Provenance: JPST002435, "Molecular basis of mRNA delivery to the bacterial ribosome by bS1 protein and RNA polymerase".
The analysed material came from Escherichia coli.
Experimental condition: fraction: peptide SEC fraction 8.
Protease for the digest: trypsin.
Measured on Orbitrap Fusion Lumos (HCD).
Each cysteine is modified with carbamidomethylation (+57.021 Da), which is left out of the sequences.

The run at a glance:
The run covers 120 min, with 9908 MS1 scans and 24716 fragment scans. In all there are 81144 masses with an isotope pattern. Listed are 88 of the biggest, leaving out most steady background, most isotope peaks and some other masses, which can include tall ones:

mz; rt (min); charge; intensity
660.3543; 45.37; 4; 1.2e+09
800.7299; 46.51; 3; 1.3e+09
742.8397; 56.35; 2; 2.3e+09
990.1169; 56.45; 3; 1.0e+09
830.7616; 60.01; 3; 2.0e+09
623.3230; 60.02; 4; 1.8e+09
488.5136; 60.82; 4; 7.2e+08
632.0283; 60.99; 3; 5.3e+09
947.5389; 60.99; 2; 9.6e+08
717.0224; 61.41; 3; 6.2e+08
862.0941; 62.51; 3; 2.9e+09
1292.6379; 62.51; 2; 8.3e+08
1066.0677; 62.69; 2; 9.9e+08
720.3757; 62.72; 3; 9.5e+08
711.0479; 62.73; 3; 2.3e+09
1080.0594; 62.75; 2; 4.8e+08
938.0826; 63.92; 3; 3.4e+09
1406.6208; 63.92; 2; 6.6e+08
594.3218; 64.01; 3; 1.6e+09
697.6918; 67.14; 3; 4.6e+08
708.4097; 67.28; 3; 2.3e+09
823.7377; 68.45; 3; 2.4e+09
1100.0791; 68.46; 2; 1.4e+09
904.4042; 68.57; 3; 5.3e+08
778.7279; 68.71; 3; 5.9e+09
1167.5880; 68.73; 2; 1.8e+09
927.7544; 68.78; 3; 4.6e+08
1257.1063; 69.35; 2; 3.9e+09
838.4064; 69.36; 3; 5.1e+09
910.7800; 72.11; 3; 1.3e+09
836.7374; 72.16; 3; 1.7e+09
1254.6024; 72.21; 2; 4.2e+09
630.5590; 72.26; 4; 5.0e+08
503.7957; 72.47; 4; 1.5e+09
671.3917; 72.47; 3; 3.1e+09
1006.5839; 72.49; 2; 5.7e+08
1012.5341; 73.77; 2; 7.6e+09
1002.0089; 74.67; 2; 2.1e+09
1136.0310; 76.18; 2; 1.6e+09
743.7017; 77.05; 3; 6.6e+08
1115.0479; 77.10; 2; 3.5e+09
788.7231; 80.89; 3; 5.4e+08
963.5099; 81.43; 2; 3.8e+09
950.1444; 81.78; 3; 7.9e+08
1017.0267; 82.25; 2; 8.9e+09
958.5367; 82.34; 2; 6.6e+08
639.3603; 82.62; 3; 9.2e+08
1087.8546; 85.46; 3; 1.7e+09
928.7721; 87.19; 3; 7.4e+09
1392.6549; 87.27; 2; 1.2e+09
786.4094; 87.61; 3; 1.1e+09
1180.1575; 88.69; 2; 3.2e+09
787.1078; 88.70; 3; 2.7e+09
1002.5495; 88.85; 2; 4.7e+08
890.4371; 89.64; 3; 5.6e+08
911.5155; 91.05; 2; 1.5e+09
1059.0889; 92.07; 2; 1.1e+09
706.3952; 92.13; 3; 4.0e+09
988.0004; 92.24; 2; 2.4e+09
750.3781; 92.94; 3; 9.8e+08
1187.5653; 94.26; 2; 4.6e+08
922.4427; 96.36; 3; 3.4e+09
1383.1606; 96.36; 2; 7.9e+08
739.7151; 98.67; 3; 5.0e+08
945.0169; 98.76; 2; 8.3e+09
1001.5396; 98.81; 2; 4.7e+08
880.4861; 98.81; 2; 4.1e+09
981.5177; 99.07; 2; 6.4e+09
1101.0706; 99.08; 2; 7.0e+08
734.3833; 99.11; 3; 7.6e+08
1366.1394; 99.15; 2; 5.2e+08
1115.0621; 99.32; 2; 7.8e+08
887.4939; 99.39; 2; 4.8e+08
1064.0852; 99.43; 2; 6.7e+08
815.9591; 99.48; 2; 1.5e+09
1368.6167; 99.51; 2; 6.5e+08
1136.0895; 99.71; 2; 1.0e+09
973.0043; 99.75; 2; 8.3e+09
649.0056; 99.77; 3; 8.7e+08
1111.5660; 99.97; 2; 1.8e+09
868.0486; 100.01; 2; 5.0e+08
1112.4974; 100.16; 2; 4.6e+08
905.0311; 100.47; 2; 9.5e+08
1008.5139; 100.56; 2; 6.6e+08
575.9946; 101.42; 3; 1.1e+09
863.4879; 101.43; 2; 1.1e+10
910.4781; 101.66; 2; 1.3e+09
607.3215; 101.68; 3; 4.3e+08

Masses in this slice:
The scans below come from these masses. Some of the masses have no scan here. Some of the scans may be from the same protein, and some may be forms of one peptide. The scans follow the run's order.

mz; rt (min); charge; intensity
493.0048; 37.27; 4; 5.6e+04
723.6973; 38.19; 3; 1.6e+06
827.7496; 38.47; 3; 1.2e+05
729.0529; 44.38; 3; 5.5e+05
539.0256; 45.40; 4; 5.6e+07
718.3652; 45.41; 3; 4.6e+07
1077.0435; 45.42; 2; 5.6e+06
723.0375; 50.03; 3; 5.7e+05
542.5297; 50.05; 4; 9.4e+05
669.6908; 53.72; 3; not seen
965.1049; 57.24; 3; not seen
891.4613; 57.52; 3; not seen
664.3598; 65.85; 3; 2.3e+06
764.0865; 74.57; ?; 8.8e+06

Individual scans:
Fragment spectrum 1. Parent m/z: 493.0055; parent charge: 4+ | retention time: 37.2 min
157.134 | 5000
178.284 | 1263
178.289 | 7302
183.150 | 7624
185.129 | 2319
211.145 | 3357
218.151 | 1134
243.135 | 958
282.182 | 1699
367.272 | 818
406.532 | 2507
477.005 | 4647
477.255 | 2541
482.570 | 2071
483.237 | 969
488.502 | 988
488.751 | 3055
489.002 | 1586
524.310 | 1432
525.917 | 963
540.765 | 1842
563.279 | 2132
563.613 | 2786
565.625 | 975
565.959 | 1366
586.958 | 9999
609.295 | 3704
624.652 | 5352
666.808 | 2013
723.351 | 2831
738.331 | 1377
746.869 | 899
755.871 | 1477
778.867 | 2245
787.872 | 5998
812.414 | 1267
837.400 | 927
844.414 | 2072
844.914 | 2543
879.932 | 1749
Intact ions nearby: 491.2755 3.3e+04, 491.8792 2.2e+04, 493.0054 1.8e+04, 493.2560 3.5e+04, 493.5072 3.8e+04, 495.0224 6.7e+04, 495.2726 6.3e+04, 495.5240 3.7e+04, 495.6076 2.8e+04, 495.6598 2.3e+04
Sequence: PLAIELDHDKVM[Oxidation]NMQAK
Certainty: 0.75
Runners-up: PLAIELDHDKVMNM[Oxidation]QAK (0.20)
From: Large ribosomal subunit protein bL25 (rplY, P68919)
Ion assignments under the best match: 218.151 -> y2, 477.255 -> y4, 738.331 -> y6, 837.400 -> y7, 540.765 -> y9++, 609.295 -> y10++, 406.532 -> y10+++, 666.808 -> y11++, 723.351 -> y12++, 482.570 -> y12+++, 787.872 -> y13++, 844.414 -> y14++, 563.279 -> y14+++, 879.932 -> y15++, 586.958 -> y15+++, 624.652 -> y16+++, 211.145 -> b2, 282.182 -> b3, 524.310 -> b5, 755.871 -> y13-CH4SO++, 778.867 -> y13-H2O++, 812.414 -> y14-CH4SO++, 183.150 -> a2, 477.005 -> prec-CH4SO++++, 488.502 -> prec-H2O++++, 488.751 -> prec-NH3++++, 157.134 -> int LA-CO, 185.129 -> int LA, 243.135 -> int IE, 489.002 -> prec-NH3++++ isotope, 563.613 -> y14+++ isotope, 844.914 -> y14++ isotope

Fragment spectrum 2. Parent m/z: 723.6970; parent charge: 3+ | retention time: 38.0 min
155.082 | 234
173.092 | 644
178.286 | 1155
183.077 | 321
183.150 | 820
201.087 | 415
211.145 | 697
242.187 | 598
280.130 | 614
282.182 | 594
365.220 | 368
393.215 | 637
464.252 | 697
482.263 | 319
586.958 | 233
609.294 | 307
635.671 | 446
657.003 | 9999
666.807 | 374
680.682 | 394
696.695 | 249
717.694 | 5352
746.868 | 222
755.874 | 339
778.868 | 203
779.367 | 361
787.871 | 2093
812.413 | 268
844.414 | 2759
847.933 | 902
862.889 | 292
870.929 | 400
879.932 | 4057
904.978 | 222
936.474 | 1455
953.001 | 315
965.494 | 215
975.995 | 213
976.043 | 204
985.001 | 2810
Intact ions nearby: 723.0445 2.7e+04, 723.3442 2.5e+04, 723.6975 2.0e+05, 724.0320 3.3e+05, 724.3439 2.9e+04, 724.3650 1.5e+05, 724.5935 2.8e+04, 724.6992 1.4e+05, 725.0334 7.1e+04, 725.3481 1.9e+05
Sequence: EAPLAIELDHDKVM[Oxidation]NMQAK
Certainty: 0.50
Runners-up: EAPLAIELDHDKVMNM[Oxidation]QAK (0.40)
From: Large ribosomal subunit protein bL25 (rplY, P68919)
Ion assignments under the best match: 965.494 -> y8, 609.294 -> y10++, 666.807 -> y11++, 787.871 -> y13++, 844.414 -> y14++, 879.932 -> y15++, 936.474 -> y16++, 985.001 -> y17++, 657.003 -> y17+++, 680.682 -> y18+++, 201.087 -> b2, 482.263 -> b5, 755.874 -> y13-CH4SO++, 778.868 -> y13-H2O++, 812.413 -> y14-CH4SO++, 847.933 -> y15-CH4SO++, 870.929 -> y15-H2O++, 953.001 -> y17-CH4SO++, 975.995 -> y17-H2O++, 183.077 -> b2-H2O, 280.130 -> b3-H2O, 393.215 -> b4-H2O, 464.252 -> b5-H2O, 173.092 -> a2, 717.694 -> prec-H2O+++, 183.150 -> int PL-CO, 211.145 -> int PL, 282.182 -> int APL, 779.367 -> y13-H2O++ isotope

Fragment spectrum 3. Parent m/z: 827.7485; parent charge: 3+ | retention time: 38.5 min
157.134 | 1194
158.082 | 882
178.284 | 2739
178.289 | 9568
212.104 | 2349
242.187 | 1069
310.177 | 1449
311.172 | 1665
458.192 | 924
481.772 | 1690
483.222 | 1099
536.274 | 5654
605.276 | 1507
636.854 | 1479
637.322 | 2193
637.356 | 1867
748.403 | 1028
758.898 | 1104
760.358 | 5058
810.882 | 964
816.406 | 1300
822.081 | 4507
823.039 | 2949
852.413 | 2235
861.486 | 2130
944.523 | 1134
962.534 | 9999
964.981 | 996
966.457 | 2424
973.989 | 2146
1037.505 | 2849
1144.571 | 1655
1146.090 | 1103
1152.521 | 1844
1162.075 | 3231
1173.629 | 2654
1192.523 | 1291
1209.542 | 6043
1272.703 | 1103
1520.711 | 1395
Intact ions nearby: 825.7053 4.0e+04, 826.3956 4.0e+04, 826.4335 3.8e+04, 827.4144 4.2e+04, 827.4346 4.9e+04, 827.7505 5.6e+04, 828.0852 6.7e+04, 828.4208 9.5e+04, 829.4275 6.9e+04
Sequence: KGYIANTLTPNVGDANSQTPEYK
Certainty: 0.99
From: Formate dehydrogenase, nitrate-inducible, major subunit (fdnG, P24183)
Ion assignments: 310.177 -> y2, 536.274 -> y4, 637.322 -> y5, 852.413 -> y7, 966.457 -> y8, 1152.521 -> y10, 1209.542 -> y11, 605.276 -> y11++, 760.358 -> y14++, 810.882 -> y15++, 748.403 -> b7, 861.486 -> b8, 962.534 -> b9, 481.772 -> b9++, 1173.629 -> b11, 1272.703 -> b12, 636.854 -> b12++, 1192.523 -> y11-NH3, 944.523 -> b9-H2O, 964.981 -> b19-NH3++, 822.081 -> prec-NH3+++, 212.104 -> int PN, 311.172 -> int PNV, 483.222 -> int PNVGD, 637.356 -> b12++ isotope

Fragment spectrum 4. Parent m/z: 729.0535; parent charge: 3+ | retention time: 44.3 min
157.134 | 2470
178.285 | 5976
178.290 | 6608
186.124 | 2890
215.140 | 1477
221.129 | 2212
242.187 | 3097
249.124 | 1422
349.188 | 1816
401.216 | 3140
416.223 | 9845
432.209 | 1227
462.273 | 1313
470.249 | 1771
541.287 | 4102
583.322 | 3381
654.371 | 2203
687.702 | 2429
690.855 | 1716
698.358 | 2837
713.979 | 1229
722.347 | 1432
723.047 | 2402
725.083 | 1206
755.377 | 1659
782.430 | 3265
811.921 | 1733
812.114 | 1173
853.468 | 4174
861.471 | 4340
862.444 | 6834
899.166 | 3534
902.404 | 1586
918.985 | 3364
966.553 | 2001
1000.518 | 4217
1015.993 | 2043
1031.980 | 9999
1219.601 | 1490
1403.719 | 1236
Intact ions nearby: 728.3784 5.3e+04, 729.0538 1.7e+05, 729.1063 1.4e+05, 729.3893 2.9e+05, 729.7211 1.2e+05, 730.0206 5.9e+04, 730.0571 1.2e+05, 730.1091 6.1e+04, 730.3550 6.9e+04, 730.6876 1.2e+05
Sequence: GKYITIENNDALAQLAGHTR
Certainty: 0.99
From: Fumarate and nitrate reduction regulatory protein (fnr, P0A9E7)
Ion assignments: 470.249 -> y4, 541.287 -> y5, 654.371 -> y6, 782.430 -> y7, 853.468 -> y8, 966.553 -> y9, 690.855 -> y13++, 755.377 -> y14++, 811.921 -> y15++, 862.444 -> y16++, 918.985 -> y17++, 1000.518 -> y18++, 186.124 -> b2, 349.188 -> b3, 462.273 -> b4, 1219.601 -> b11, 1403.719 -> b13, 723.047 -> prec-H2O+++

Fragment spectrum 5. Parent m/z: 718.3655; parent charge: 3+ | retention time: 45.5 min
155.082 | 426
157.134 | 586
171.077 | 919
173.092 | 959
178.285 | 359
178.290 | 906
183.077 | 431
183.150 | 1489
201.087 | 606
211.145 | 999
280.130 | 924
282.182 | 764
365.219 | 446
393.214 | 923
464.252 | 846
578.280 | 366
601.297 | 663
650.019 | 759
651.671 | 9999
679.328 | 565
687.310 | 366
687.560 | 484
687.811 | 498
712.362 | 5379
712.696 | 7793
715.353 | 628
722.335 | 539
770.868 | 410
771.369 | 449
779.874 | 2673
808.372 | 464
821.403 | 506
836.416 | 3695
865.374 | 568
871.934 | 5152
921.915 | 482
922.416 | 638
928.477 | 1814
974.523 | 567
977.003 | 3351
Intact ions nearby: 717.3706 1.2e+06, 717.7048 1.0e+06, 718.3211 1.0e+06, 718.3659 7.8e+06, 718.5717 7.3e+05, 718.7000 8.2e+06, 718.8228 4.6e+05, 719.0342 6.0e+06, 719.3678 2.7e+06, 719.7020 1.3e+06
Sequence: EAPLAIELDHDKVMNMQAK
Certainty: 0.99
From: Large ribosomal subunit protein bL25 (rplY, P68919)
Ion assignments: 722.335 -> y6, 821.403 -> y7, 601.297 -> y10++, 715.353 -> y12++, 779.874 -> y13++, 836.416 -> y14++, 871.934 -> y15++, 928.477 -> y16++, 977.003 -> y17++, 651.671 -> y17+++, 201.087 -> b2, 770.868 -> y13-H2O++, 183.077 -> b2-H2O, 280.130 -> b3-H2O, 393.214 -> b4-H2O, 464.252 -> b5-H2O, 173.092 -> a2, 712.362 -> prec-H2O+++, 712.696 -> prec-NH3+++, 183.150 -> int PL-CO, 211.145 -> int PL, 282.182 -> int APL, 771.369 -> y13-H2O++ isotope

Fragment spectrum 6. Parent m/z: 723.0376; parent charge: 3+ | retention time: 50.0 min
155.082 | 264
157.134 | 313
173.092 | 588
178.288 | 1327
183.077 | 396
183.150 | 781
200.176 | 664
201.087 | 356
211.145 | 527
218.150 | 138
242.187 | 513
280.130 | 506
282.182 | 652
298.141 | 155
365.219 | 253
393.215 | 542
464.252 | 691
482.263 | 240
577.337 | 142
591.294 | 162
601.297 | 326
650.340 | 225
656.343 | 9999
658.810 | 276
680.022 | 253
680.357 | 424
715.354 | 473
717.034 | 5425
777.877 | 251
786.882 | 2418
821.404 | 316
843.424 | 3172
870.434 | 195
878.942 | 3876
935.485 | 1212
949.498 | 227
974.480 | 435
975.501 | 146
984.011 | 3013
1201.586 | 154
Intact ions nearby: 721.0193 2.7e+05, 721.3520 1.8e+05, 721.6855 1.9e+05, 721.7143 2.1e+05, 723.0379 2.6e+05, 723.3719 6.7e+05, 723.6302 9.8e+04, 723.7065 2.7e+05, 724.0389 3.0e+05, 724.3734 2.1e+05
Relative to scan 5, this peptide measures about 14.02 Da heavier. Recurring here: scan 5's b2, y7, y10++ and y12++. Moved by the same mass, divided by the ion's charge: that scan's y13++ to 786.882, y14++ to 843.424, y15++ to 878.942, y16++ to 935.485, y17++ to 984.011.
Sequence: EAPLAIE[Methyl]LDHDKVMNMQAK
Certainty: 0.90
From: Large ribosomal subunit protein bL25 (rplY, P68919)
Ion assignments: 218.150 -> y2, 591.294 -> y5, 821.404 -> y7, 949.498 -> y8, 1201.586 -> y10, 601.297 -> y10++, 658.810 -> y11++, 715.354 -> y12++, 786.882 -> y13++, 843.424 -> y14++, 878.942 -> y15++, 935.485 -> y16++, 984.011 -> y17++, 656.343 -> y17+++, 680.022 -> y18+++, 201.087 -> b2, 298.141 -> b3, 482.263 -> b5, 777.877 -> y13-H2O++, 870.434 -> y15-NH3++, 975.501 -> y17-NH3++, 183.077 -> b2-H2O, 280.130 -> b3-H2O, 393.215 -> b4-H2O, 464.252 -> b5-H2O, 577.337 -> b6-H2O, 173.092 -> a2, 717.034 -> prec-H2O+++, 183.150 -> int PL-CO, 211.145 -> int PL, 282.182 -> int APL, 680.357 -> y18+++ isotope

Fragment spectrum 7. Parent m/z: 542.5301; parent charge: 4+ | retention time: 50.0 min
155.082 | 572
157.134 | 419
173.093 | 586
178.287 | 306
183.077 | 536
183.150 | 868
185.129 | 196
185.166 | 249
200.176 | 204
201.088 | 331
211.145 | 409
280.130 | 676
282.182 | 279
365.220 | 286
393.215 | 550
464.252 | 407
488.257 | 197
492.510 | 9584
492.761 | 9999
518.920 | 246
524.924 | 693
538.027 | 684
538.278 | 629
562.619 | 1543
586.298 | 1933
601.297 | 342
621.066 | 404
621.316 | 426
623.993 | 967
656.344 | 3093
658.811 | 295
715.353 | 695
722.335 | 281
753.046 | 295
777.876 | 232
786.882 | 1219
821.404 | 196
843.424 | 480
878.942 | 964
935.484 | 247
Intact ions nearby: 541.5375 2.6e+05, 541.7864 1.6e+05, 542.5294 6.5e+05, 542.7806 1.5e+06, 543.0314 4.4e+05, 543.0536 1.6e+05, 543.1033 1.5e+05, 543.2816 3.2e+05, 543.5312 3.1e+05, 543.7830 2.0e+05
Same neutral mass as scan 6, at another charge and at about the same time. Recurring here: scan 6's y10++, y11++, y12++, y13++, y14++, y15++, y16++ and y17+++.
Sequence: EAPLAIE[Methyl]LDHDKVMNMQAK
Certainty: 0.90
From: Large ribosomal subunit protein bL25 (rplY, P68919)
Ion assignments: 722.335 -> y6, 821.404 -> y7, 601.297 -> y10++, 658.811 -> y11++, 715.353 -> y12++, 786.882 -> y13++, 524.924 -> y13+++, 843.424 -> y14++, 562.619 -> y14+++, 878.942 -> y15++, 586.298 -> y15+++, 935.484 -> y16++, 623.993 -> y16+++, 656.344 -> y17+++, 492.510 -> y17++++, 201.088 -> b2, 777.876 -> y13-H2O++, 183.077 -> b2-H2O, 280.130 -> b3-H2O, 393.215 -> b4-H2O, 464.252 -> b5-H2O, 173.093 -> a2, 538.027 -> prec-H2O++++, 538.278 -> prec-NH3++++, 157.134 -> int LA-CO, 183.150 -> int PL-CO, 185.129 -> int LA, 211.145 -> int PL, 282.182 -> int APL, 492.761 -> y17++++ isotope

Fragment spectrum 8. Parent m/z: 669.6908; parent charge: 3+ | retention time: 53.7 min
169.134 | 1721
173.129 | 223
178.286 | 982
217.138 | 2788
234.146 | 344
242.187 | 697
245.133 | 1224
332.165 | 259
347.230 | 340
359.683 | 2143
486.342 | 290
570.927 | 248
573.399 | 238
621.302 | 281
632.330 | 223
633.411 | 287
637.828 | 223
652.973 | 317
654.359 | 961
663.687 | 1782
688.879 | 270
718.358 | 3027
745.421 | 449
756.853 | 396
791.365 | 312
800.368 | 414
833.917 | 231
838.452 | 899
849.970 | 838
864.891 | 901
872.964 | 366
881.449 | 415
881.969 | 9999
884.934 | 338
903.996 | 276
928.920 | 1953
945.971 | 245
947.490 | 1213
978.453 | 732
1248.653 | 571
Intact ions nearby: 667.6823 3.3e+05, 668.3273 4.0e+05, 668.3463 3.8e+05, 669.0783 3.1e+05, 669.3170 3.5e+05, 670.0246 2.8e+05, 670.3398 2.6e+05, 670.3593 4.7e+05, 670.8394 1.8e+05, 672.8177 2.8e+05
Sequence: LMSGEIKGDQDM[Oxidation]ILLLSK
Certainty: 0.99
From: Fumarate and nitrate reduction regulatory protein (fnr, P0A9E7)
Ion assignments: 234.146 -> y2, 347.230 -> y3, 573.399 -> y5, 1248.653 -> y11, 688.879 -> y12++, 745.421 -> y13++, 838.452 -> y15++, 881.969 -> y16++, 947.490 -> y17++, 245.133 -> b2, 332.165 -> b3, 849.970 -> y16-CH4SO++, 872.964 -> y16-H2O++, 217.138 -> a2, 663.687 -> prec-H2O+++, 242.187 -> int IK

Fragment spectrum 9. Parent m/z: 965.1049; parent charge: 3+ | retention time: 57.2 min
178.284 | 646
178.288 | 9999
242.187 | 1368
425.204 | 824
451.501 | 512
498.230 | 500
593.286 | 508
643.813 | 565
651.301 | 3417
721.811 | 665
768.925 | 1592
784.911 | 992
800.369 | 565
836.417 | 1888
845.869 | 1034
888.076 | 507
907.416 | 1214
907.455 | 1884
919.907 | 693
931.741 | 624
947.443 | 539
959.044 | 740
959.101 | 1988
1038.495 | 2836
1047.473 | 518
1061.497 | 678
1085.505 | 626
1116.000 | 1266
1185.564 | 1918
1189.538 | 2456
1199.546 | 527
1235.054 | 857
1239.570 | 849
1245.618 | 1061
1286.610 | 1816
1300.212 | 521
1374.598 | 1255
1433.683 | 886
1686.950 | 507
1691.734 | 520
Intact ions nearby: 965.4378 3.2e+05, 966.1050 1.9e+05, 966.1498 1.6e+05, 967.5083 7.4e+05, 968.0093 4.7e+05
Sequence: SSGGGAVFHDLGNTCFTFMAGKPEYDK
Certainty: 0.99
From: Lipoate-protein ligase A (lplA, P32099)
Ion assignments: 425.204 -> y3, 651.301 -> y5, 836.417 -> y7, 907.455 -> y8, 1038.495 -> y9, 1185.564 -> y10, 593.286 -> y10++, 1286.610 -> y11, 643.813 -> y11++, 1433.683 -> y12, 1047.473 -> y18++, 1116.000 -> y19++, 1189.538 -> y20++, 888.076 -> y24+++, 800.369 -> b9, 1085.505 -> b12, 1199.546 -> b13, 1235.054 -> b24++, 498.230 -> b7-H2O, 721.811 -> b15-H2O++, 845.869 -> b17-H2O++, 959.101 -> prec-H2O+++

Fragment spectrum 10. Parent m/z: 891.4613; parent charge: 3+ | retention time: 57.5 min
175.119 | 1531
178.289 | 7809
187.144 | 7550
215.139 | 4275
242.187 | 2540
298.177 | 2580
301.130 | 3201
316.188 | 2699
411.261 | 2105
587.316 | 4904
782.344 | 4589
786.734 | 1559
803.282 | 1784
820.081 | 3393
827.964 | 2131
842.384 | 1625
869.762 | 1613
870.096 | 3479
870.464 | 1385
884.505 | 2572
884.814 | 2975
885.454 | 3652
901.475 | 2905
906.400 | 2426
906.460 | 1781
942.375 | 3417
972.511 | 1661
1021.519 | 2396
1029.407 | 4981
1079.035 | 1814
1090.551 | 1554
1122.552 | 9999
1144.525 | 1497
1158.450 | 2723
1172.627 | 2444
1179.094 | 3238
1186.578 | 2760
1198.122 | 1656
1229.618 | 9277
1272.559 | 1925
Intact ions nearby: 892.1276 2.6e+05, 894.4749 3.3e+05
Sequence: TLTISDNGVGM[Oxidation]TRDEVIDHLGTIAK
Certainty: 0.90
From: Chaperone protein HtpG (htpG, P0A6Z5)
Ion assignments: 1021.519 -> y19++, 1079.035 -> y20++, 1122.552 -> y21++, 1179.094 -> y22++, 1229.618 -> y23++, 820.081 -> y23+++, 215.139 -> b2, 316.188 -> b3, 1090.551 -> y21-CH4SO++, 298.177 -> b3-H2O, 411.261 -> b4-H2O, 187.144 -> a2, 885.454 -> prec-H2O+++

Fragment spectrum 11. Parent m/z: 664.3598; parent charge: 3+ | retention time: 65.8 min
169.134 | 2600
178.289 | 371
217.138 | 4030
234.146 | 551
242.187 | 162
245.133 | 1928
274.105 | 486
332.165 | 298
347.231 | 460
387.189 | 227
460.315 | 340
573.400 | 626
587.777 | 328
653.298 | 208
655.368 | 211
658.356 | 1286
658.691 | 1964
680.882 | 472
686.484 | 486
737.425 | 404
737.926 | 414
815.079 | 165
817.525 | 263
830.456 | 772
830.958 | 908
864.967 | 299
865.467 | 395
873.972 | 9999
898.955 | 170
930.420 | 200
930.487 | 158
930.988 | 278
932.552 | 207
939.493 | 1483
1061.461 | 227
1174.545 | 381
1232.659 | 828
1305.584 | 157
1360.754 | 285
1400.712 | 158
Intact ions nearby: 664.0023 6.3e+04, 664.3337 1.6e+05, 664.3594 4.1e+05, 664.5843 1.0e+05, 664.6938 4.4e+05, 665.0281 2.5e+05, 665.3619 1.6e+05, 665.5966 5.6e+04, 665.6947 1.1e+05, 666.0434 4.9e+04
Relative to scan 8, this peptide measures about 15.99 Da lighter. The peaks in common include scan 8's b2, b3, y2, y3 and y5. Moved by the same mass, divided by the ion's charge: scan 8's y11 to 1232.659, y12++ to 680.882, y13++ to 737.425, y15++ to 830.456, y16++ to 873.972.
Sequence: LMSGEIKGDQDMILLLSK
Certainty: 0.99
From: Fumarate and nitrate reduction regulatory protein (fnr, P0A9E7)
Ion assignments: 234.146 -> y2, 347.231 -> y3, 460.315 -> y4, 573.400 -> y5, 686.484 -> y6, 817.525 -> y7, 932.552 -> y8, 1232.659 -> y11, 1360.754 -> y12, 680.882 -> y12++, 737.425 -> y13++, 830.456 -> y15++, 873.972 -> y16++, 939.493 -> y17++, 245.133 -> b2, 332.165 -> b3, 1174.545 -> b11, 587.777 -> b11++, 1305.584 -> b12, 653.298 -> b12++, 864.967 -> y16-H2O++, 865.467 -> y16-NH3++, 930.487 -> y17-H2O++, 930.988 -> y17-NH3++, 217.138 -> a2, 658.356 -> prec-H2O+++, 242.187 -> int IK, 274.105 -> int SGE, 387.189 -> int SGEI, 658.691 -> prec-H2O+++ isotope, 737.926 -> y13++ isotope, 830.958 -> y15++ isotope

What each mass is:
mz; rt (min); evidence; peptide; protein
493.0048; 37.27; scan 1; PLAIELDHDKVM[Oxidation]NMQAK (site uncertain); rplY
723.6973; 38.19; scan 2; EAPLAIELDHDKVM[Oxidation]NMQAK (site uncertain); rplY
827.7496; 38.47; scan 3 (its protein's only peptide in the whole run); KGYIANTLTPNVGDANSQTPEYK; fdnG (rests on one peptide)
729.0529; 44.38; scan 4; GKYITIENNDALAQLAGHTR; fnr
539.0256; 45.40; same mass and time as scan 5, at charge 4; EAPLAIELDHDKVMNMQAK; rplY
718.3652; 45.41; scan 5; EAPLAIELDHDKVMNMQAK; rplY
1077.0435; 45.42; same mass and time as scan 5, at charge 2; EAPLAIELDHDKVMNMQAK; rplY
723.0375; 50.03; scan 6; EAPLAIE[Methyl]LDHDKVMNMQAK; rplY
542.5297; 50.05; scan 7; EAPLAIE[Methyl]LDHDKVMNMQAK; rplY
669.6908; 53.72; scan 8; LMSGEIKGDQDM[Oxidation]ILLLSK; fnr
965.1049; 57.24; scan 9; SSGGGAVFHDLGNTCFTFMAGKPEYDK; lplA
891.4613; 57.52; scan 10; TLTISDNGVGM[Oxidation]TRDEVIDHLGTIAK; htpG
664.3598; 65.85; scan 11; LMSGEIKGDQDMILLLSK; fnr
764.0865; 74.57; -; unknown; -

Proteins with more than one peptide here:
- Scans 1, 2, 5, 6 and 7: 2 peptides of Large ribosomal subunit protein bL25 (rplY, P68919). These scans cover residues 35-53 of its 94 residues.
- Scans 4, 8 and 11: 2 peptides of Fumarate and nitrate reduction regulatory protein (fnr, P0A9E7). These scans cover residues 146-163 and 228-247 of its 250 residues.